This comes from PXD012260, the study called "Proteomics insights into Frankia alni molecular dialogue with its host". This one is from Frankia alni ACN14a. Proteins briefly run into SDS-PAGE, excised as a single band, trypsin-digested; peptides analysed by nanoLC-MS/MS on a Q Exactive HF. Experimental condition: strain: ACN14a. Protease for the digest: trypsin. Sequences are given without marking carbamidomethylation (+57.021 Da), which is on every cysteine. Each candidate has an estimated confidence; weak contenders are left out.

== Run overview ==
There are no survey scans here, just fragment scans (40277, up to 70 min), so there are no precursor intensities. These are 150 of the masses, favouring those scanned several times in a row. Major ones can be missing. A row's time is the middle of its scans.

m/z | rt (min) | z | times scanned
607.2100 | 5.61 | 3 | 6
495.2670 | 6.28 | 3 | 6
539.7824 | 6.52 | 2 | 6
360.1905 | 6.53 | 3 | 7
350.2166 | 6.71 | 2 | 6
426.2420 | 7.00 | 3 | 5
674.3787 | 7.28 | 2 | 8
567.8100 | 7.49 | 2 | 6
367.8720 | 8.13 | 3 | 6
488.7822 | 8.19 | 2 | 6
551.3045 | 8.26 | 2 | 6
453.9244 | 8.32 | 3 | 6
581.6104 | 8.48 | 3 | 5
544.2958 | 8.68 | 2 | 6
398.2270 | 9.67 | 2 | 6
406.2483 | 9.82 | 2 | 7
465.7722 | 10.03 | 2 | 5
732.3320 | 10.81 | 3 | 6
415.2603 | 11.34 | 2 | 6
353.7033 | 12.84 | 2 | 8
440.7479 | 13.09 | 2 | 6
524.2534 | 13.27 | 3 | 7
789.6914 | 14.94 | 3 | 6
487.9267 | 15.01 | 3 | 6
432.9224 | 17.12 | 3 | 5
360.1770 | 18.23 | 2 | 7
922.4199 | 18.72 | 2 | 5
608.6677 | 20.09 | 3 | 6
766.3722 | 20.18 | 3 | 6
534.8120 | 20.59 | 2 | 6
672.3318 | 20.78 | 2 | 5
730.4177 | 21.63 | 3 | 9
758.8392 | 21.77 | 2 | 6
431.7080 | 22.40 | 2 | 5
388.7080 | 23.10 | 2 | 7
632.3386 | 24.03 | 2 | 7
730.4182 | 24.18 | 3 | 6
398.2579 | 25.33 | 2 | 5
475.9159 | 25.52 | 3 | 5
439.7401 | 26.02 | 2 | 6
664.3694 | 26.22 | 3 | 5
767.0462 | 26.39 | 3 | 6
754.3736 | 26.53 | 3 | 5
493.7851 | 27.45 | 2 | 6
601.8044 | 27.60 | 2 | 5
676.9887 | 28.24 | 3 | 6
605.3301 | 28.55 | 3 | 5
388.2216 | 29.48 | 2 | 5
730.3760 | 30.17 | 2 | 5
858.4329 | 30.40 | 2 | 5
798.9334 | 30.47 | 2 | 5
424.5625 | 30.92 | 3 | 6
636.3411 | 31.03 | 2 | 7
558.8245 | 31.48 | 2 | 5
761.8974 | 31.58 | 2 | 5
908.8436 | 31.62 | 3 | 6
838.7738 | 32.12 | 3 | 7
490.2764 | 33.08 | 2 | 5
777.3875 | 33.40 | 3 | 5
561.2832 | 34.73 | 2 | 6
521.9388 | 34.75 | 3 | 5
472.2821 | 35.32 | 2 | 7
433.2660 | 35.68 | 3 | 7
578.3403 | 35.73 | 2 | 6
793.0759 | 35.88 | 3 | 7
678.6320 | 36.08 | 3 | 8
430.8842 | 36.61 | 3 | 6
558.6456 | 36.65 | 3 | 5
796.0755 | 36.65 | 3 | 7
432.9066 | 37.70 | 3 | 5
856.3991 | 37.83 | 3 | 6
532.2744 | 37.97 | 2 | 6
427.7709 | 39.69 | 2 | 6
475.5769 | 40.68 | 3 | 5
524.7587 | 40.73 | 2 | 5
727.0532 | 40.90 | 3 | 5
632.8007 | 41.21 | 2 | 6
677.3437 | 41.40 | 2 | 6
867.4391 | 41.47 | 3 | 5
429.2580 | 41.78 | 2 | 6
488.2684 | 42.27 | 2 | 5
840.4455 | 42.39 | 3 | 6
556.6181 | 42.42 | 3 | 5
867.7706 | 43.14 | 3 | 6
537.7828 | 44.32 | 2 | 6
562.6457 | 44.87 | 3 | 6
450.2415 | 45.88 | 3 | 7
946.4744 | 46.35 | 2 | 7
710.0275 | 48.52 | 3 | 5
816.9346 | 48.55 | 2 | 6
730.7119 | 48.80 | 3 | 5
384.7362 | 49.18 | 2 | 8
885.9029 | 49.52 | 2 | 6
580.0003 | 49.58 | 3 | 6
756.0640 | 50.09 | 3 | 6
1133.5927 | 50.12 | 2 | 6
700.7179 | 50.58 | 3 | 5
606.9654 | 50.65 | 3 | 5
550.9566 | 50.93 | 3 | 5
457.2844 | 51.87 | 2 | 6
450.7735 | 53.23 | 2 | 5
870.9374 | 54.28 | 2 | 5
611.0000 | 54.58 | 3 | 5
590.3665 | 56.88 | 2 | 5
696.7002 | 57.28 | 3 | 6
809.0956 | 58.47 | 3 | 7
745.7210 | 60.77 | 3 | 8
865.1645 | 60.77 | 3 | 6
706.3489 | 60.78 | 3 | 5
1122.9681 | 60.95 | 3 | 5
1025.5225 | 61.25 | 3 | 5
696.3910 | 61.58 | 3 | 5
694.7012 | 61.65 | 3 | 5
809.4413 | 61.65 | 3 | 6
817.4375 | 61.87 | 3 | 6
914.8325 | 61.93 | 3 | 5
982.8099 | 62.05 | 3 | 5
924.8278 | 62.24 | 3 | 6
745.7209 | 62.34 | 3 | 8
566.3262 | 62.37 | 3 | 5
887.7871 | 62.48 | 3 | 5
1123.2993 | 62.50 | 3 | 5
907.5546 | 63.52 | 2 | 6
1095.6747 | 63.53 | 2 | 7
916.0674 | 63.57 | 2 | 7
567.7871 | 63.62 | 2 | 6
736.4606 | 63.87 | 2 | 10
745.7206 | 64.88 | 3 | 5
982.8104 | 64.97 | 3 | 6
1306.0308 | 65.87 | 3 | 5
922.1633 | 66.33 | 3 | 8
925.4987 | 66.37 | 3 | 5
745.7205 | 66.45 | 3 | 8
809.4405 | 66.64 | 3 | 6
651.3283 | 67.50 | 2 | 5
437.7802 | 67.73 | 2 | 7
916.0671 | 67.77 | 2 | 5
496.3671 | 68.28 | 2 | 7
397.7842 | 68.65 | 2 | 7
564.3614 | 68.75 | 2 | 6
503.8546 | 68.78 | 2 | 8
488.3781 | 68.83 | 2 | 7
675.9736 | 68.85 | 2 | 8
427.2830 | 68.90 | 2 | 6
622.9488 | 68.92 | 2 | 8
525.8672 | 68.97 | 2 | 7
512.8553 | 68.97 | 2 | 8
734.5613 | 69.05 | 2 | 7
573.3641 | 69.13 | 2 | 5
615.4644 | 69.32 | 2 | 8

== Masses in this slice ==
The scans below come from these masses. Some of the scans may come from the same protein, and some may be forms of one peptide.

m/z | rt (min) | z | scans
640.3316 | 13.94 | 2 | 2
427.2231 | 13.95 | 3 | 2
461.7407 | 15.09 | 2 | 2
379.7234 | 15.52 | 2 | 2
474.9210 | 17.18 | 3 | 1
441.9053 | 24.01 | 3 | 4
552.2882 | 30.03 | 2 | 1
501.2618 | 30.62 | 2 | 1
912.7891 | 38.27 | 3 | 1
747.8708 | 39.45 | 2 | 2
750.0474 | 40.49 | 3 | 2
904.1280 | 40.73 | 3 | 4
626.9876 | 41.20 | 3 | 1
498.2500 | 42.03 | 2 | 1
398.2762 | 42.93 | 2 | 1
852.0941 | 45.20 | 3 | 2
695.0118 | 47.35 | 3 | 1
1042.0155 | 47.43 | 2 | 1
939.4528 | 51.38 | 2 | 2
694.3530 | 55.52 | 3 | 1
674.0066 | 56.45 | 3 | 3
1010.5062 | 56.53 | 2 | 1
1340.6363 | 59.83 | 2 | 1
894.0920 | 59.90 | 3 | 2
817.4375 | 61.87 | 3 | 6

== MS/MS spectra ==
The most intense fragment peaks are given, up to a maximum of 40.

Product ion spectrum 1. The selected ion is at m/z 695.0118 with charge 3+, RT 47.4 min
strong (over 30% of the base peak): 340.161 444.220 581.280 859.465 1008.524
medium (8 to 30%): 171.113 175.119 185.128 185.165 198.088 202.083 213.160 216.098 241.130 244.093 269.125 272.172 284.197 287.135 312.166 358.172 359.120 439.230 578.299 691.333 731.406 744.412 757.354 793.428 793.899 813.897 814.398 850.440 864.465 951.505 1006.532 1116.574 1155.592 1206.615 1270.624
Candidate sequences:
1. GGTAAVLDQDFGSAVIHPGDR (confident)
Identified fragments: y(1) = 175.119, y(4) = 444.220, y(5) = 581.280, y(7) = 793.428, y(8) = 864.465, y(9) = 951.505, y(10) = 1008.524, y(11) = 1155.592, y(11)^2 = 578.299, y(12) = 1270.624, y(14)^2 = 757.354, y(15)^2 = 813.897, b(3) = 216.098, b(4) = 287.135, b(5) = 358.172, y(13)-17^2 = 691.333, b(3)-18 = 198.088, b(4)-18 = 269.125, b(5)-18 = 340.161, b(6)-18 = 439.230, int(AV) = 171.113, int(VL-28) = 185.165, int(VL) = 213.160, int(DQ) = 244.093, int(AVL) = 284.197, int(DQD) = 359.120, y(15)^2 M+1 = 814.398

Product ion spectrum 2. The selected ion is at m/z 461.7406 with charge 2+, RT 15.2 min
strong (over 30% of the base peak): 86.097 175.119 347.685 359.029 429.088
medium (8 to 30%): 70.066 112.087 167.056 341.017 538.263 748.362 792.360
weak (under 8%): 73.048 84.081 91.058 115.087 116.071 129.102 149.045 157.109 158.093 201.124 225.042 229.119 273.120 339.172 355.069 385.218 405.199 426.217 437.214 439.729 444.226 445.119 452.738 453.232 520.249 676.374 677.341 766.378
Candidate sequences:
1. IDRTFDR (confident)
Identified fragments: y(1) = 175.119, y(3) = 437.214, y(4) = 538.263, y(5)^2 = 347.685, y(6)^2 = 405.199, b(2) = 229.119, b(3) = 385.218, b(6) = 748.362, y(1)-18 = 157.109, y(1)-17 = 158.093, y(2)-17 = 273.120, y(4)-18 = 520.249, y(5)-17 = 677.341, y(5)-17^2 = 339.172, y(6)-17 = 792.360, a(2) = 201.124, precursor-18^2 = 452.738, precursor-17^2 = 453.232, imm(L/I) = 86.097, imm(R-17) = 112.087

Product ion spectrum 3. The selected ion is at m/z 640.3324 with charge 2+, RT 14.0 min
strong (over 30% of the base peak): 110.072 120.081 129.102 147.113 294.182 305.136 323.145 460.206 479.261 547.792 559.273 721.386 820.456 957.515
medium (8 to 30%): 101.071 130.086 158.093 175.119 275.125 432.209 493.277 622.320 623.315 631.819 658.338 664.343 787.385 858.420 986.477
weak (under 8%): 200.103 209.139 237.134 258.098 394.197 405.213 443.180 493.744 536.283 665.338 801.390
Candidate sequences:
1. NAHHVVEAQFK (confident)
Identified fragments: y(1) = 147.113, y(2) = 294.182, y(4) = 493.277, y(5) = 622.320, y(6) = 721.386, y(7) = 820.456, y(8) = 957.515, y(8)^2 = 479.261, y(9)^2 = 547.792, b(3) = 323.145, b(4) = 460.206, b(5) = 559.273, b(6) = 658.338, b(7) = 787.385, b(7)^2 = 394.197, b(8) = 858.420, b(9) = 986.477, b(9)^2 = 493.744, y(1)-18 = 129.102, y(1)-17 = 130.086, y(3)-17 = 405.213, b(3)-18 = 305.136, b(4)-17 = 443.180, a(2) = 158.093, a(4) = 432.209, precursor-17^2 = 631.819, int(AQ) = 200.103, int(HV-28) = 209.139, int(HV) = 237.134, int(HH) = 275.125, imm(Q) = 101.071, imm(H) = 110.072, imm(F) = 120.081

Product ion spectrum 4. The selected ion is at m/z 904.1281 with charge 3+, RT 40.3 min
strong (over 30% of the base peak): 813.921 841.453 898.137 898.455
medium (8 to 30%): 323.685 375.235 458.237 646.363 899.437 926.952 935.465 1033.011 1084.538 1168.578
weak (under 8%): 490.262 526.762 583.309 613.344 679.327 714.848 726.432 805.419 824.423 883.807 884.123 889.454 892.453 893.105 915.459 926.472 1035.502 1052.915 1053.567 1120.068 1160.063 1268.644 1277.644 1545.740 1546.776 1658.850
Candidate sequences:
1. RGGTAAVLDQDFGSAVIHPGDRDLSR (probable)
Identified fragments: y(3) = 375.235, y(4) = 490.262, y(5) = 646.363, y(5)^2 = 323.685, y(8) = 915.459, y(8)^2 = 458.237, y(9)^2 = 526.762, y(10)^2 = 583.309, y(15)^2 = 813.921, y(17)^2 = 935.465, y(25)^2 = 1277.644, b(7) = 613.344, b(8) = 726.432, b(9) = 841.453, b(11) = 1084.538, b(17) = 1658.850, b(18)^2 = 898.455, b(21)^2 = 1033.011, b(23)^2 = 1168.578, b(25)^2 = 1268.644, y(9)-17 = 1035.502, y(15)-17^2 = 805.419, y(17)-18^2 = 926.472, y(17)-17^2 = 926.952, b(9)-17 = 824.423, b(14)-18^2 = 679.327, b(15)-18^2 = 714.848, b(18)-18^2 = 889.454, b(23)-17^2 = 1160.063, precursor-18^3 = 898.137

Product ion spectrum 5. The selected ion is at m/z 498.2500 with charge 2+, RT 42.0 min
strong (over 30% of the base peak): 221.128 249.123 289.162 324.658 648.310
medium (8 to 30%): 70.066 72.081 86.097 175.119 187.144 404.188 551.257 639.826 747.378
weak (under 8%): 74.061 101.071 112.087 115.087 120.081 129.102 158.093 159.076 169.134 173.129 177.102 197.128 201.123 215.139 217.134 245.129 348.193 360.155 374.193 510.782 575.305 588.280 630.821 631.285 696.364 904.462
Candidate sequences:
1. TFVPFDGGR (confident)
Identified fragments: y(1) = 175.119, y(3) = 289.162, y(4) = 404.188, y(5) = 551.257, y(6) = 648.310, y(6)^2 = 324.658, y(7) = 747.378, y(7)^2 = 374.193, b(2) = 249.123, b(3) = 348.193, y(1)-17 = 158.093, y(6)-17 = 631.285, a(1) = 74.061, a(2) = 221.128, int(VP-28) = 169.134, int(VP) = 197.128, int(PF-28) = 217.134, int(PF) = 245.129, int(PFD) = 360.155, imm(P) = 70.066, imm(V) = 72.081, imm(R-17) = 112.087, imm(F) = 120.081

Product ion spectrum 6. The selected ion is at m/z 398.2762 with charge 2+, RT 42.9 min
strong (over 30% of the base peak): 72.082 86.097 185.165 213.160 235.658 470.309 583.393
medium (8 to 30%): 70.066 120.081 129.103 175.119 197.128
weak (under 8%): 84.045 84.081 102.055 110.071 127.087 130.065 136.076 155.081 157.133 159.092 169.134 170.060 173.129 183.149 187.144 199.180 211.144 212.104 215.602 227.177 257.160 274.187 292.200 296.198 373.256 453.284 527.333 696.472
Candidate sequences:
1. VLLPVVR (confident)
Identified fragments: y(1) = 175.119, y(2) = 274.187, y(3) = 373.256, y(4) = 470.309, y(4)^2 = 235.658, y(5) = 583.393, y(5)^2 = 292.200, y(6) = 696.472, b(2) = 213.160, y(2)-17 = 257.160, y(4)-17 = 453.284, a(2) = 185.165, int(PV-28) = 169.134, int(LP-28) = 183.149, int(PV) = 197.128, int(LL-28) = 199.180, int(LP) = 211.144, int(LL) = 227.177, int(PVV) = 296.198, imm(P) = 70.066, imm(V) = 72.082, imm(L/I) = 86.097

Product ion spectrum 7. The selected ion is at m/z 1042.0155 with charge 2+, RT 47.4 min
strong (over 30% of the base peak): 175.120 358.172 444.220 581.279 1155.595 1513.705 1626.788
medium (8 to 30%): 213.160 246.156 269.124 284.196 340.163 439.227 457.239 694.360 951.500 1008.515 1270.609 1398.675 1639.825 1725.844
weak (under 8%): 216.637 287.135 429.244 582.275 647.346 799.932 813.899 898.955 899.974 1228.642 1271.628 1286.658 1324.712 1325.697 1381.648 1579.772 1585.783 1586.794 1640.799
Same neutral mass as scan 1, at another charge and at about the same time. Shared peaks include that scan's y(1), y(4), y(5), y(9), y(10), y(11), y(12) and y(15)^2.
Candidate sequences:
1. GGTAAVLDQDFGSAVIHPGDR (confident)
Identified fragments: y(1) = 175.120, y(4) = 444.220, y(5) = 581.279, y(6) = 694.360, y(9) = 951.500, y(10) = 1008.515, y(11) = 1155.595, y(12) = 1270.609, y(13) = 1398.675, y(14) = 1513.705, y(15) = 1626.788, y(15)^2 = 813.899, y(16) = 1725.844, y(17)^2 = 898.955, b(4) = 287.135, b(5) = 358.172, b(6) = 457.239, b(17) = 1639.825, y(13)-17 = 1381.648, b(4)-18 = 269.124, b(5)-18 = 340.163, b(6)-18 = 439.227, a(6) = 429.244, int(VL) = 213.160, int(AVL) = 284.196

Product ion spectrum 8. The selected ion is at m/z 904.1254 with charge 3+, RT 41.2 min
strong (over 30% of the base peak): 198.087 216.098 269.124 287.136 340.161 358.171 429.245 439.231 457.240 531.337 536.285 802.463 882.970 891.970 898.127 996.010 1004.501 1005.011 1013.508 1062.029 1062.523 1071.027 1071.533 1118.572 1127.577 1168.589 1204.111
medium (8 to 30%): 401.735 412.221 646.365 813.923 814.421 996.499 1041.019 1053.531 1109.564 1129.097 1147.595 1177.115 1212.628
Compared with scan 7, the neutral mass is about 627.34 Da heavier. Recurring here: scan 7's b(4), b(5) and b(6). Shifted by that mass, divided by the ion's charge: scan 7's y(1) to 802.463 (y(6) here), y(15)^2 to 1127.577 (y(20)^2 here), y(17)^2 to 1212.628 (y(22)^2 here).
Candidate sequences:
1. GGTAAVLDQDFGSAVIHPGDRDLSRR (probable)
Identified fragments: y(4) = 531.337, y(5) = 646.365, y(6) = 802.463, y(6)^2 = 401.735, y(9)^2 = 536.285, y(16)^2 = 891.970, y(18)^2 = 1013.508, y(19)^2 = 1071.027, y(20)^2 = 1127.577, y(21)^2 = 1177.115, y(22)^2 = 1212.628, b(3) = 216.098, b(4) = 287.136, b(5) = 358.171, b(6) = 457.240, y(16)-18^2 = 882.970, y(18)-18^2 = 1004.501, y(18)-17^2 = 1005.011, y(19)-18^2 = 1062.029, y(19)-17^2 = 1062.523, y(20)-18^2 = 1118.572, y(21)-17^2 = 1168.589, y(22)-17^2 = 1204.111, b(3)-18 = 198.087, b(4)-18 = 269.124, b(5)-18 = 340.161, b(6)-18 = 439.231, a(6) = 429.245, precursor-18^3 = 898.127, y(19)^2 M+1 = 1071.533

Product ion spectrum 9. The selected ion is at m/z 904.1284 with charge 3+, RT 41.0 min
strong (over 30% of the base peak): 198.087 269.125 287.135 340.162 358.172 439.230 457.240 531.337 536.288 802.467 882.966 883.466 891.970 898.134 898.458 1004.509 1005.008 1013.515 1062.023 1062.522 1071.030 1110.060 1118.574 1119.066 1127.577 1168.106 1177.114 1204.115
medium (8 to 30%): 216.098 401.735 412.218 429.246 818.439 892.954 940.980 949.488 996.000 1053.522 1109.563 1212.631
The same precursor as scan 8 and at about the same time. Shared peaks include that scan's y(6)^2, y(9)^2, y(16)^2, y(18)^2, y(19)^2, y(20)^2, y(21)^2 and y(22)^2.
Candidate sequences:
1. GGTAAVLDQDFGSAVIHPGDRDLSRR (probable)
Identified fragments: y(4) = 531.337, y(6) = 802.467, y(6)^2 = 401.735, y(9)^2 = 536.288, y(15)^2 = 818.439, y(16)^2 = 891.970, y(17)^2 = 949.488, y(18)^2 = 1013.515, y(19)^2 = 1071.030, y(20)^2 = 1127.577, y(21)^2 = 1177.114, y(22)^2 = 1212.631, b(3) = 216.098, b(4) = 287.135, b(5) = 358.172, b(6) = 457.240, y(16)-18^2 = 882.966, y(16)-17^2 = 883.466, y(17)-17^2 = 940.980, y(18)-18^2 = 1004.509, y(18)-17^2 = 1005.008, y(19)-18^2 = 1062.023, y(19)-17^2 = 1062.522, y(20)-18^2 = 1118.574, y(20)-17^2 = 1119.066, y(21)-18^2 = 1168.106, y(22)-17^2 = 1204.115, b(3)-18 = 198.087, b(4)-18 = 269.125, b(5)-18 = 340.162, b(6)-18 = 439.230, a(6) = 429.246, precursor-18^3 = 898.134, precursor-17^3 = 898.458

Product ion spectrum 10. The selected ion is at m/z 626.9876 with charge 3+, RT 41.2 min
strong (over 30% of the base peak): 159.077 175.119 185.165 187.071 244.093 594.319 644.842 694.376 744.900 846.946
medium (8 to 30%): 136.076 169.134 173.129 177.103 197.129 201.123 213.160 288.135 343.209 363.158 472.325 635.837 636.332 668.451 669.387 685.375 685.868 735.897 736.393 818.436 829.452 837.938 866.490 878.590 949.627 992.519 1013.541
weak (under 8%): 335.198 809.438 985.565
Candidate sequences:
1. DAGFTVTGFHSTVRIDR (probable)
Identified fragments: y(1) = 175.119, y(10)^2 = 594.319, y(11)^2 = 644.842, y(12)^2 = 694.376, y(13)^2 = 744.900, y(14)^2 = 818.436, y(15)^2 = 846.946, b(2) = 187.071, b(3) = 244.093, y(7)-17 = 829.452, y(11)-18^2 = 635.837, y(11)-17^2 = 636.332, y(12)-18^2 = 685.375, y(12)-17^2 = 685.868, y(13)-18^2 = 735.897, y(13)-17^2 = 736.393, y(15)-18^2 = 837.938, a(2) = 159.077, int(TV-28) = 173.129, int(TV) = 201.123

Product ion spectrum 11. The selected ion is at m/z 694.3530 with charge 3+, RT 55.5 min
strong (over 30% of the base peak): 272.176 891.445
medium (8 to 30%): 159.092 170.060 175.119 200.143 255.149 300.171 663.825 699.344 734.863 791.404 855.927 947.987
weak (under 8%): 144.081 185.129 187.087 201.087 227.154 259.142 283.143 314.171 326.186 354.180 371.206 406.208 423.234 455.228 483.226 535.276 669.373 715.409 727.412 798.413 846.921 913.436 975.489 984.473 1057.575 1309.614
Candidate sequences:
1. WLAELAAGAERDEFVFTR (confident)
Identified fragments: y(1) = 175.119, y(3) = 423.234, y(5) = 669.373, y(6) = 798.413, y(7) = 913.436, y(8)^2 = 535.276, y(11)^2 = 663.825, y(12)^2 = 699.344, y(13)^2 = 734.863, y(14)^2 = 791.404, y(15)^2 = 855.927, y(16)^2 = 891.445, y(17)^2 = 947.987, b(2) = 300.171, b(3) = 371.206, y(2)-17 = 259.142, y(3)-17 = 406.208, y(5)-18^2 = 326.186, y(11)-17 = 1309.614, y(15)-18^2 = 846.921, a(2) = 272.176, int(LA) = 185.129, int(AE) = 201.087, int(LAE) = 314.171, imm(W) = 159.092

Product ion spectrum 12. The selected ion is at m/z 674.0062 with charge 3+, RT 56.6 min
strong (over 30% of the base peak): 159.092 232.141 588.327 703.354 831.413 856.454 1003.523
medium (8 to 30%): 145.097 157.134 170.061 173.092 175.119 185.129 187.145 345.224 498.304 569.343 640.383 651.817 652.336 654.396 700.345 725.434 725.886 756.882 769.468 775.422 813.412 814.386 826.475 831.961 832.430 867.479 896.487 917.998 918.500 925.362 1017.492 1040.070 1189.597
Candidate sequences:
1. RILDAATDFWQDGWIGR (confident)
Identified fragments: y(1) = 175.119, y(2) = 232.141, y(3) = 345.224, y(5) = 588.327, y(6) = 703.354, y(7) = 831.413, y(8) = 1017.492, b(4) = 498.304, b(5) = 569.343, b(6) = 640.383, b(8) = 856.454, b(9) = 1003.523, b(10) = 1189.597, y(7)-17 = 814.386, int(AT-28) = 145.097, int(AT) = 173.092, imm(W) = 159.092

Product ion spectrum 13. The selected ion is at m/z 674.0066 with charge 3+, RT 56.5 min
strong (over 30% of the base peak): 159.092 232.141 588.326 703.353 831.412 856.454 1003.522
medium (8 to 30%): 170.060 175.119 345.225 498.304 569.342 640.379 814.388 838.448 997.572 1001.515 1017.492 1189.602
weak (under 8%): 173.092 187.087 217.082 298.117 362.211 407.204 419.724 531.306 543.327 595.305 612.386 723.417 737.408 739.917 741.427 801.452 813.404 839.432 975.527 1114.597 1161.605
Same precursor as scan 12 and at about the same time. The peaks in common include that scan's b(10), y(1), y(2), y(3), y(5), y(6), y(7) and y(8).
Candidate sequences:
1. RILDAATDFWQDGWIGR (confident)
Identified fragments: y(1) = 175.119, y(2) = 232.141, y(3) = 345.225, y(4) = 531.306, y(5) = 588.326, y(6) = 703.353, y(7) = 831.412, y(8) = 1017.492, b(4) = 498.304, b(5) = 569.342, b(6) = 640.379, b(7) = 741.427, b(8) = 856.454, b(9) = 1003.522, b(10) = 1189.602, b(10)^2 = 595.305, y(7)-18 = 813.404, y(7)-17 = 814.388, y(7)-18^2 = 407.204, b(7)-18 = 723.417, b(7)-18^2 = 362.211, b(8)-18 = 838.448, b(8)-17 = 839.432, b(8)-18^2 = 419.724, a(6) = 612.386, a(9) = 975.527, a(10) = 1161.605, int(AT) = 173.092, int(TD) = 217.082, imm(W) = 159.092

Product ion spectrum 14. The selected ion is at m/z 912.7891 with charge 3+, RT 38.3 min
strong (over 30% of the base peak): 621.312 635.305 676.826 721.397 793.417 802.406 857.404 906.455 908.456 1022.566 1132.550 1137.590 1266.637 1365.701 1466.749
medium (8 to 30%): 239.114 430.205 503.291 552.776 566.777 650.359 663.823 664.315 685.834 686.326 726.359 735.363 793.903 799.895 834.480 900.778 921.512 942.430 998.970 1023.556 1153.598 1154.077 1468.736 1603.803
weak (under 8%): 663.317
Candidate sequences:
1. TRGDLHIDSHHTVEDTSIAFGSALR at M+1 (confident)
Identified fragments: y(5) = 503.291, y(6) = 650.359, y(7) = 721.397, y(8) = 834.480, y(9) = 921.512, y(10) = 1022.566, y(11) = 1137.590, y(12) = 1266.637, y(13) = 1365.701, y(14) = 1466.749, y(15) = 1603.803, y(15)^2 = 802.406, b(4) = 430.205, b(7) = 793.417, b(8) = 908.456, b(10) = 1132.550, b(10)^2 = 566.777, b(11)^2 = 635.305, b(12)^2 = 685.834, b(13)^2 = 735.363, b(14)^2 = 799.895, b(15)^2 = 857.404, y(15)-17^2 = 793.903, b(6)-17 = 663.317, b(12)-18^2 = 676.826, b(13)-18^2 = 726.359, b(17)-18^2 = 942.430, b(18)-18^2 = 998.970, precursor-18^3 = 906.455, int(HT) = 239.114, b(6)-17 M+1 = 664.315

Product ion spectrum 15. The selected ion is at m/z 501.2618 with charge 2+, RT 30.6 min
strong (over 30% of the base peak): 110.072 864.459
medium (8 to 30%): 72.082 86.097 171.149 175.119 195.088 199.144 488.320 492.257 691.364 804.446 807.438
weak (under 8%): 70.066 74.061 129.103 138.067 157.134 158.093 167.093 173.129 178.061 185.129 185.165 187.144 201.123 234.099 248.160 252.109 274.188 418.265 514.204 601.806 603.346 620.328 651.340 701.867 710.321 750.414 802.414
Candidate sequences:
1. HGGFDLTVR (confident)
Identified fragments: y(1) = 175.119, y(2) = 274.188, y(4) = 488.320, y(5) = 603.346, y(6) = 750.414, y(7) = 807.438, y(8) = 864.459, b(2) = 195.088, b(3) = 252.109, b(5) = 514.204, y(1)-17 = 158.093, b(3)-18 = 234.099, b(7)-18 = 710.321, a(2) = 167.093, precursor-18^2 = 492.257, int(TV-28) = 173.129, int(TV) = 201.123, imm(V) = 72.082, imm(T) = 74.061, imm(L/I) = 86.097, imm(H) = 110.072
Probable second peptide in the scan: VVLASDGITK (2+, m/z 501.79): b(2) = 199.144, y(2) = 248.160, y(4) = 418.265, y(6) = 620.328, y(7) = 691.364, y(8) = 804.446

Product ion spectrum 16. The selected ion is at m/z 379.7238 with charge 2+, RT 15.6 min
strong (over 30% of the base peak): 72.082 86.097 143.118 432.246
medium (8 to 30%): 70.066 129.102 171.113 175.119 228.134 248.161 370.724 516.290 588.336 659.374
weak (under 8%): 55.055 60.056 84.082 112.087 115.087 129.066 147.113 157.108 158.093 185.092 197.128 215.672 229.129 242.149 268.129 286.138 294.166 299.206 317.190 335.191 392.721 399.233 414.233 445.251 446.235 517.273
Candidate sequences:
1. VAGVPSTK (confident)
Identified fragments: y(1) = 147.113, y(2) = 248.161, y(3) = 335.191, y(4) = 432.246, y(6) = 588.336, y(7) = 659.374, b(2) = 171.113, b(3) = 228.134, y(1)-18 = 129.102, y(4)-18 = 414.233, a(2) = 143.118, int(AG) = 129.066, int(PS) = 185.092, int(VP) = 197.128, int(PST-18) = 268.129, int(PST) = 286.138, imm(P) = 70.066, imm(V) = 72.082, imm(K-17) = 84.082

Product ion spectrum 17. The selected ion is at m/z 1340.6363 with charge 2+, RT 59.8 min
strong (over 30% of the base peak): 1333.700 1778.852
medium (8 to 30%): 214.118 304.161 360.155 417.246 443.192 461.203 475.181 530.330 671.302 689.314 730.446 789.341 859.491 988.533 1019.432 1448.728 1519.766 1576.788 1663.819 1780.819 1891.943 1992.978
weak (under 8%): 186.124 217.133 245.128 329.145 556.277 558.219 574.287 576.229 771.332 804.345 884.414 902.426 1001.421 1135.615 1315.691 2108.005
Candidate sequences:
1. NVDPFDTIDSGADPTFEESILLER (confident)
Identified fragments: y(2) = 304.161, y(3) = 417.246, y(4) = 530.330, y(6) = 730.446, y(7) = 859.491, y(8) = 988.533, y(11) = 1333.700, y(12) = 1448.728, y(13) = 1519.766, y(14) = 1576.788, y(15) = 1663.819, y(16) = 1778.852, y(17) = 1891.943, y(18) = 1992.978, y(19) = 2108.005, b(2) = 214.118, b(3) = 329.145, b(7) = 789.341, b(8) = 902.426, y(11)-18 = 1315.691, b(7)-18 = 771.332, b(8)-18 = 884.414, a(2) = 186.124, int(PF-28) = 217.133, int(PF) = 245.128, int(DPF) = 360.155, int(PFDT) = 461.203, int(DPFD) = 475.181, int(PFDTI) = 574.287, int(PFDTID) = 689.314

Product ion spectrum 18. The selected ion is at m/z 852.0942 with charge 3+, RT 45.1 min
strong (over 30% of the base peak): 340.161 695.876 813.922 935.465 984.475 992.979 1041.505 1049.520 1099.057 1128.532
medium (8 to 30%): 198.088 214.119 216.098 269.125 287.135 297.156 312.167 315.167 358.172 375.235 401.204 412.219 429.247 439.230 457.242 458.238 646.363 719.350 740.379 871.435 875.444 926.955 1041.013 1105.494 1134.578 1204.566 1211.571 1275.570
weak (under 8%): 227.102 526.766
Compared with scan 8, this peptide measures about 156.09 Da lighter. The peaks in common include that scan's b(3), b(4), b(5) and b(6). Moved by the same mass, divided by the ion's charge: that scan's y(4) to 375.235 (y(3) here), y(6) to 646.363 (y(5) here), y(9)^2 to 458.238 (y(8)^2 here), y(16)^2 to 813.922 (y(15)^2 here), y(18)^2 to 935.465 (y(17)^2 here).
Candidate sequences:
1. GGTAAVLDQDFGSAVIHPGDRDLSR (confident)
Identified fragments: y(3) = 375.235, y(5) = 646.363, y(8)^2 = 458.238, y(9)^2 = 526.766, y(15)^2 = 813.922, y(16)^2 = 871.435, y(17)^2 = 935.465, y(18)^2 = 992.979, y(19)^2 = 1049.520, y(20)^2 = 1099.057, y(21)^2 = 1134.578, b(3) = 216.098, b(4) = 287.135, b(5) = 358.172, b(6) = 457.242, y(17)-17^2 = 926.955, y(19)-17^2 = 1041.013, b(3)-18 = 198.088, b(4)-18 = 269.125, b(5)-18 = 340.161, b(6)-18 = 439.230, a(6) = 429.247
Probable second peptide in the scan: VNTLM(+15.99)SGPFYTDVSR (2+, m/z 851.91): b(2) = 214.119, b(3) = 315.167, y(8) = 984.475, y(9) = 1041.505, y(10) = 1128.532, y(11) = 1275.570

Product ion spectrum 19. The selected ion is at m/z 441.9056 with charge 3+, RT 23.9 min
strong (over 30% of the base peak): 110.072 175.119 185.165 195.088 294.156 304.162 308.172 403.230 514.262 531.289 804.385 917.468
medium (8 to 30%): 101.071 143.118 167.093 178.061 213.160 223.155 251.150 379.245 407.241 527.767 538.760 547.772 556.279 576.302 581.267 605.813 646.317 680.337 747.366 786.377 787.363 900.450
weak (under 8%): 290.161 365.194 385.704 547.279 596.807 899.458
Candidate sequences:
1. LVGHLGTDQVER (confident)
Identified fragments: y(1) = 175.119, y(2) = 304.162, y(3) = 403.230, y(4) = 531.289, y(5) = 646.317, y(6) = 747.366, y(7) = 804.385, y(8) = 917.468, y(9)^2 = 527.767, y(10)^2 = 556.279, y(11)^2 = 605.813, b(2) = 213.160, b(4) = 407.241, y(4)-17 = 514.262, y(7)-18 = 786.377, y(7)-17 = 787.363, y(8)-18 = 899.458, y(8)-17 = 900.450, y(10)-18^2 = 547.279, y(11)-18^2 = 596.807, a(2) = 185.165, a(4) = 379.245, int(GH-28) = 167.093, int(GH) = 195.088, int(HL-28) = 223.155, int(HL) = 251.150, int(VGH) = 294.156, int(GHL) = 308.172, int(GHLG) = 365.194, imm(Q) = 101.071, imm(H) = 110.072

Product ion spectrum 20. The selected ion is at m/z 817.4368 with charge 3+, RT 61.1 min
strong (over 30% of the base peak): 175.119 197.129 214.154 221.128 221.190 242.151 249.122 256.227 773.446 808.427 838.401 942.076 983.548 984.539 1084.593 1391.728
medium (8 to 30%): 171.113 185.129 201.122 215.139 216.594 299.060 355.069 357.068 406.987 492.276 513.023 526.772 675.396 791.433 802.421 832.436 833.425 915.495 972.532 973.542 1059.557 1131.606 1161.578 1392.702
Candidate sequences: not identified

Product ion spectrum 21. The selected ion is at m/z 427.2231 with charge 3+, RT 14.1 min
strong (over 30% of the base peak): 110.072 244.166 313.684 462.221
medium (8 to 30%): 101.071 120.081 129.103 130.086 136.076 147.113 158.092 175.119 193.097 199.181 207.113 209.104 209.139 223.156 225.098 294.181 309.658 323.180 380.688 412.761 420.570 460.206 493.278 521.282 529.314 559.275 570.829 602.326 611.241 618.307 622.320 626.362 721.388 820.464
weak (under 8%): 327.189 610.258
The same neutral mass as scan 3, at another charge and at about the same time. The peaks in common include that scan's b(4), b(5), y(1), y(2), y(4), y(5), y(6) and y(7).
Candidate sequences:
1. NAHHVVEAQFK (confident)
Identified fragments: y(1) = 147.113, y(2) = 294.181, y(4) = 493.278, y(5) = 622.320, y(6) = 721.388, y(7) = 820.464, b(4) = 460.206, b(5) = 559.275, y(1)-18 = 129.103, y(1)-17 = 130.086, a(2) = 158.092, imm(Q) = 101.071, imm(H) = 110.072, imm(F) = 120.081

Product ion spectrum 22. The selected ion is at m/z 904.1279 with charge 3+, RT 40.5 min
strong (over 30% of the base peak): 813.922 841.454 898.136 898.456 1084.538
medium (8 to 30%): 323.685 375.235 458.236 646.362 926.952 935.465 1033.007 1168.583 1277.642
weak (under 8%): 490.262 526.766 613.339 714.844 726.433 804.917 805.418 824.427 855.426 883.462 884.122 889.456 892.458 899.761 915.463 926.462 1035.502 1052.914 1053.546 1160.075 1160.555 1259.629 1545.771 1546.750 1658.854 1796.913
The same precursor as scan 4 and at about the same time. Recurring here: that scan's y(5), y(5)^2, y(8), y(8)^2, y(9)^2, y(15)^2, y(17)^2 and y(25)^2.
Candidate sequences:
1. RGGTAAVLDQDFGSAVIHPGDRDLSR (probable)
Identified fragments: y(3) = 375.235, y(4) = 490.262, y(5) = 646.362, y(5)^2 = 323.685, y(8) = 915.463, y(8)^2 = 458.236, y(9)^2 = 526.766, y(15)^2 = 813.922, y(17)^2 = 935.465, y(25)^2 = 1277.642, b(7) = 613.339, b(8) = 726.433, b(9) = 841.454, b(11) = 1084.538, b(16) = 1545.771, b(17) = 1658.854, b(18)^2 = 898.456, b(21)^2 = 1033.007, b(23)^2 = 1168.583, y(9)-17 = 1035.502, y(15)-18^2 = 804.917, y(15)-17^2 = 805.418, y(17)-18^2 = 926.462, y(17)-17^2 = 926.952, b(9)-17 = 824.427, b(15)-18^2 = 714.844, b(18)-18^2 = 889.456, b(25)-18^2 = 1259.629

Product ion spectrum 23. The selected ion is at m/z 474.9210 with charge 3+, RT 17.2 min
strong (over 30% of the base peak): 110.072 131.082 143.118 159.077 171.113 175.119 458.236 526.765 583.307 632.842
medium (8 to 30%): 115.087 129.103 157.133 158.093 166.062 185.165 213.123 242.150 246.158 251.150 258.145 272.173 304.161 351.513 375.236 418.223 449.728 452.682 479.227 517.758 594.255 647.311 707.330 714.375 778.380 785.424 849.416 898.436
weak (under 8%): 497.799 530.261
Against scan 18, the neutral mass is about 1131.52 Da lighter. Recurring here: scan 18's y(3), y(8)^2 and y(9)^2.
Candidate sequences:
1. SAVIHPGDRDLSR (confident)
Identified fragments: y(1) = 175.119, y(3) = 375.236, y(8)^2 = 458.236, y(9)^2 = 526.765, y(10)^2 = 583.307, y(11)^2 = 632.842, b(2) = 159.077, b(3) = 258.145, y(1)-17 = 158.093, y(8)-17 = 898.436, y(8)-17^2 = 449.728, y(9)-18^2 = 517.758, a(2) = 131.082, int(AV-28) = 143.118, int(AV) = 171.113, int(IH) = 251.150, imm(H) = 110.072

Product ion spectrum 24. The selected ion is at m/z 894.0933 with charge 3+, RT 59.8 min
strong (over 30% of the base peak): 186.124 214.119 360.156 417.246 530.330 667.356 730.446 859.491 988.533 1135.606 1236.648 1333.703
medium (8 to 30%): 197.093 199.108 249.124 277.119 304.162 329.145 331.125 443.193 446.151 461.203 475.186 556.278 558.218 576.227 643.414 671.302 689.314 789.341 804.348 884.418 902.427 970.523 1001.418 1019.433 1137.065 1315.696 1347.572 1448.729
Same neutral mass as scan 17, in a different charge state and at about the same time. Shared peaks include that scan's y(2), y(3), y(4), y(6), y(7), y(8), y(11) and y(12).
Candidate sequences:
1. NVDPFDTIDSGADPTFEESILLER (confident)
Identified fragments: y(2) = 304.162, y(3) = 417.246, y(4) = 530.330, y(5) = 643.414, y(6) = 730.446, y(7) = 859.491, y(8) = 988.533, y(9) = 1135.606, y(10) = 1236.648, y(11) = 1333.703, y(11)^2 = 667.356, y(12) = 1448.729, b(2) = 214.119, b(3) = 329.145, b(7) = 789.341, b(8) = 902.427, b(13) = 1347.572, y(8)-18 = 970.523, y(11)-18 = 1315.696, b(2)-17 = 197.093, b(8)-18 = 884.418, a(2) = 186.124, int(PT) = 199.108, int(TF) = 249.124, int(FE) = 277.119, int(DSGA) = 331.125, int(DPF) = 360.156, int(PFDT) = 461.203, int(DPFD) = 475.186, int(PFDTID) = 689.314

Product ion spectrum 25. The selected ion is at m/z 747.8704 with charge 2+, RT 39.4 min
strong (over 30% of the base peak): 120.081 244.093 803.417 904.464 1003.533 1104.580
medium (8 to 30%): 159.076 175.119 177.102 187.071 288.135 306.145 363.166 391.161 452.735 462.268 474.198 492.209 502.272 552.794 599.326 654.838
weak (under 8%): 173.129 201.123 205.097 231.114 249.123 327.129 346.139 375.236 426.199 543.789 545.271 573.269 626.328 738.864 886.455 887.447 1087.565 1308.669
Relative to scan 10, this peptide measures about 384.21 Da lighter. The peaks in common include scan 10's b(2), b(3) and y(1). Shifted by that mass, divided by the ion's charge: scan 10's y(11)^2 to 452.735 (y(8)^2 here), y(12)^2 to 502.272 (y(9)^2 here), y(13)^2 to 552.794 (y(10)^2 here), y(14)^2 to 626.328 (y(11)^2 here), y(15)^2 to 654.838 (y(12)^2 here).
Candidate sequences:
1. DAGFTVTGFHSTVR (confident)
Identified fragments: y(1) = 175.119, y(3) = 375.236, y(4) = 462.268, y(5) = 599.326, y(7) = 803.417, y(8) = 904.464, y(8)^2 = 452.735, y(9) = 1003.533, y(9)^2 = 502.272, y(10) = 1104.580, y(10)^2 = 552.794, y(11)^2 = 626.328, y(12) = 1308.669, y(12)^2 = 654.838, b(2) = 187.071, b(3) = 244.093, b(4) = 391.161, b(5) = 492.209, y(8)-18 = 886.455, y(10)-18^2 = 543.789, b(5)-18 = 474.198, b(6)-18 = 573.269, a(2) = 159.076, a(4) = 363.166, precursor-18^2 = 738.864, int(TV-28) = 173.129, int(GF-28) = 177.102, int(TV) = 201.123, int(GF) = 205.097, int(FT-18) = 231.114, int(FT) = 249.123, int(GFT-18) = 288.135, int(GFT) = 306.145, imm(F) = 120.081

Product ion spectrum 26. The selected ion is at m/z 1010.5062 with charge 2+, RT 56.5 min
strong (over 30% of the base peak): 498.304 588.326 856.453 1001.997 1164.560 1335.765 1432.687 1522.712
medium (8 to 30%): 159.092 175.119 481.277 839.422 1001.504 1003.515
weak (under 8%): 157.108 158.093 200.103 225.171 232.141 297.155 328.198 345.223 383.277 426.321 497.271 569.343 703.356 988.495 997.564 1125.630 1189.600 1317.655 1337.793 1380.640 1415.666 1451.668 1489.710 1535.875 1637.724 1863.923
The same neutral mass as scan 13, at another charge and at about the same time. Shared peaks include scan 13's b(8), b(9), b(10), y(1), y(2), y(3), y(5) and y(6).
Candidate sequences:
1. RILDAATDFWQDGWIGR (confident)
Identified fragments: y(1) = 175.119, y(2) = 232.141, y(3) = 345.223, y(5) = 588.326, y(6) = 703.356, y(9) = 1164.560, y(11) = 1380.640, y(12) = 1451.668, y(13) = 1522.712, y(14) = 1637.724, y(16) = 1863.923, b(3) = 383.277, b(4) = 498.304, b(5) = 569.343, b(8) = 856.453, b(9) = 1003.515, b(10) = 1189.600, b(11) = 1317.655, b(12) = 1432.687, b(13) = 1489.710, y(1)-18 = 157.108, y(1)-17 = 158.093, y(3)-17 = 328.198, b(4)-17 = 481.277, b(8)-17 = 839.422, b(12)-17 = 1415.666, precursor-18^2 = 1001.504, precursor-17^2 = 1001.997, imm(W) = 159.092
Probable second peptide in the scan: SAVGVASLPLGAPVEVEVVAR (2+, m/z 1010.58): y(9) = 997.564, y(11) = 1125.630, y(13) = 1335.765, y(15) = 1535.875

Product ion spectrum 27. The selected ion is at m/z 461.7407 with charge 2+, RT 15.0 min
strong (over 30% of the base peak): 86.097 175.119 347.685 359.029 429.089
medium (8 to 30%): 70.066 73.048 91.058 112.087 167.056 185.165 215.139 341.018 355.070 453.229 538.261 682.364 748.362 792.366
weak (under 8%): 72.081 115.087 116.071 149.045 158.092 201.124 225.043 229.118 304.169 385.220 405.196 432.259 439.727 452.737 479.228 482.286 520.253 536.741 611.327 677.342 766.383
Same precursor as scan 2 and at about the same time. Shared peaks include scan 2's b(2), b(3), b(6), y(1), y(4), y(5)^2 and y(6)^2.
Candidate sequences:
1. IDRTFDR (confident)
Identified fragments: y(1) = 175.119, y(4) = 538.261, y(5)^2 = 347.685, y(6)^2 = 405.196, b(2) = 229.118, b(3) = 385.220, b(6) = 748.362, y(1)-17 = 158.092, y(4)-18 = 520.253, y(5)-17 = 677.342, y(6)-17 = 792.366, a(2) = 201.124, precursor-18^2 = 452.737, precursor-17^2 = 453.229, imm(L/I) = 86.097, imm(R-17) = 112.087

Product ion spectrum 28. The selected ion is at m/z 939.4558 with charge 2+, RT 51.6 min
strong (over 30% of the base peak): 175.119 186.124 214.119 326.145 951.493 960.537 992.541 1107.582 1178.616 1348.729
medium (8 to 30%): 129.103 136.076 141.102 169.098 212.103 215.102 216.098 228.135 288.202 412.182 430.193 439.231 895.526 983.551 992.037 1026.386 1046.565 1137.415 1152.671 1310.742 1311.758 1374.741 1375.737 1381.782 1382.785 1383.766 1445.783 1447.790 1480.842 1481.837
Candidate sequences: unknown
A peptide near this m/z would explain some peaks: VDSQVGIAGVGSYQVELR (2+, m/z 938.99): y(1) = 175.119, b(2) = 215.102, y(2) = 288.202, b(4) = 430.193, y(8) = 951.493, y(10) = 1107.582, y(11) = 1178.616, y(13) = 1348.729, y(14) = 1447.790

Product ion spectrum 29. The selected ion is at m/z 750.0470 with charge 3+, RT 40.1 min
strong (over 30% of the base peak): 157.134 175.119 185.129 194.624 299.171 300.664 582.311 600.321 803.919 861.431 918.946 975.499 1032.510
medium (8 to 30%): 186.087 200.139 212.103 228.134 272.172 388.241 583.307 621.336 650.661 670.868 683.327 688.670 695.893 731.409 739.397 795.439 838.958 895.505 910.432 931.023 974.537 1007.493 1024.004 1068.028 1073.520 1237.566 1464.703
Candidate sequences:
1. LANLDDEHVLALQTDPDGRR (confident)
Identified fragments: y(1) = 175.119, y(3) = 388.241, y(3)^2 = 194.624, y(5) = 600.321, y(5)^2 = 300.664, y(11)^2 = 621.336, y(12)^2 = 670.868, y(13)^2 = 739.397, y(14)^2 = 803.919, y(15)^2 = 861.431, y(16)^2 = 918.946, y(17)^3 = 650.661, y(18)^2 = 1032.510, y(19)^2 = 1068.028, b(2) = 185.129, b(3) = 299.171, y(5)-18 = 582.311, y(16)-17^2 = 910.432, y(18)-17^2 = 1024.004, a(2) = 157.134, int(AN) = 186.087, int(NL-28) = 200.139, int(NL) = 228.134

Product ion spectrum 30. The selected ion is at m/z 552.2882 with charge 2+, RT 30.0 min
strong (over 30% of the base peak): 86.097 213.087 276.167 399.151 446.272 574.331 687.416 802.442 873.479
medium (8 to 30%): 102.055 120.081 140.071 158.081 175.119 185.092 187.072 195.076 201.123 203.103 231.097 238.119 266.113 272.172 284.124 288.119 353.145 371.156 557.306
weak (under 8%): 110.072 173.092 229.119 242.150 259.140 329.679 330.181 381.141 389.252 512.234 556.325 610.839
Candidate sequences:
1. ETADLQGITR (confident)
Identified fragments: y(1) = 175.119, y(2) = 276.167, y(3) = 389.252, y(4) = 446.272, y(5) = 574.331, y(6) = 687.416, y(7) = 802.442, y(8) = 873.479, b(2) = 231.097, y(2)-17 = 259.140, y(5)-18 = 556.325, y(5)-17 = 557.306, b(2)-18 = 213.087, b(3)-18 = 284.124, b(4)-18 = 399.151, b(5)-18 = 512.234, a(1) = 102.055, a(2) = 203.103, int(TA) = 173.092, int(AD) = 187.072, int(DL-28) = 201.123, int(DL) = 229.119, int(LQ) = 242.150, int(TAD) = 288.119, imm(L/I) = 86.097

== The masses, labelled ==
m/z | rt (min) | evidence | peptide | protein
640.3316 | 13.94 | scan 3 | NAHHVVEAQFK | hisB
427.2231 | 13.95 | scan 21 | NAHHVVEAQFK | hisB
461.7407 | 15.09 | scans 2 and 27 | IDRTFDR | S-adenosylmethionine transferase (Q0RTX0)
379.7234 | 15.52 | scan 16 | VAGVPSTK | hisB
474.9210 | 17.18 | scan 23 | SAVIHPGDRDLSR | S-adenosylmethionine transferase (Q0RTX0)
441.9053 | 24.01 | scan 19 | LVGHLGTDQVER | S-adenosylmethionine transferase (Q0RTX0)
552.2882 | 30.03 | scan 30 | ETADLQGITR | Uncharacterized protein (Q0RMX8)
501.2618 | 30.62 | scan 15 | HGGFDLTVR | hisB
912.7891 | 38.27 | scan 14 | TRGDLHIDSHHTVEDTSIAFGSALR at M+1 | hisB
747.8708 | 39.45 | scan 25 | DAGFTVTGFHSTVR | S-adenosylmethionine transferase (Q0RTX0)
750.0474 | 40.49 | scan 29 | LANLDDEHVLALQTDPDGRR | Uncharacterized protein (Q0RMX8)
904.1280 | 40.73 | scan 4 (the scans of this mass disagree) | RGGTAAVLDQDFGSAVIHPGDRDLSR | S-adenosylmethionine transferase (Q0RTX0)
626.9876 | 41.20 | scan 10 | DAGFTVTGFHSTVRIDR | S-adenosylmethionine transferase (Q0RTX0)
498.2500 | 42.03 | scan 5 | TFVPFDGGR | Uncharacterized protein (Q0RMX8)
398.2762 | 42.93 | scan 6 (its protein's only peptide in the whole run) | VLLPVVR | 5-formyltetrahydrofolate cyclo-ligase (Q0RC09) (rests on one peptide)
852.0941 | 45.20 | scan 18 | GGTAAVLDQDFGSAVIHPGDRDLSR | S-adenosylmethionine transferase (Q0RTX0)
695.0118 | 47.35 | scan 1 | GGTAAVLDQDFGSAVIHPGDR | S-adenosylmethionine transferase (Q0RTX0)
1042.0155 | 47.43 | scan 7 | GGTAAVLDQDFGSAVIHPGDR | S-adenosylmethionine transferase (Q0RTX0)
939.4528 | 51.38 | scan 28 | not assigned | -
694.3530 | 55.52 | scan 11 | WLAELAAGAERDEFVFTR | S-adenosylmethionine transferase (Q0RTX0)
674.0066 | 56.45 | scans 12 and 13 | RILDAATDFWQDGWIGR | S-adenosylmethionine transferase (Q0RTX0)
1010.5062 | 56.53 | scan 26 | RILDAATDFWQDGWIGR | S-adenosylmethionine transferase (Q0RTX0)
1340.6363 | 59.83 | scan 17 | NVDPFDTIDSGADPTFEESILLER | S-adenosylmethionine transferase (Q0RTX0)
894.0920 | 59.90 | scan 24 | NVDPFDTIDSGADPTFEESILLER | S-adenosylmethionine transferase (Q0RTX0)
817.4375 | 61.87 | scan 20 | not assigned | -

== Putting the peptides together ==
- Scans 1, 2, 4, 7, 8, 9, 10, 11, 12, 13, 17, 18, 19, 22, 23, 24, 25, 26 and 27: 12 peptides of S-adenosylmethionine transferase (FRAAL0300, Q0RTX0). These scans cover residues 8-31, 69-80, 146-188, 196-216 and 239-256 of its 267 residues.
- Scans 3, 14, 15, 16 and 21: 4 peptides of Imidazoleglycerol-phosphate dehydratase (hisB, Q0RFU8). These scans cover residues 47-80, 159-169 and 185-192 of its 195 residues.
- Scans 5, 29 and 30: 3 peptides of Uncharacterized protein (FRAAL2469, Q0RMX8). These scans cover residues 233-241 and 329-358 of its 368 residues.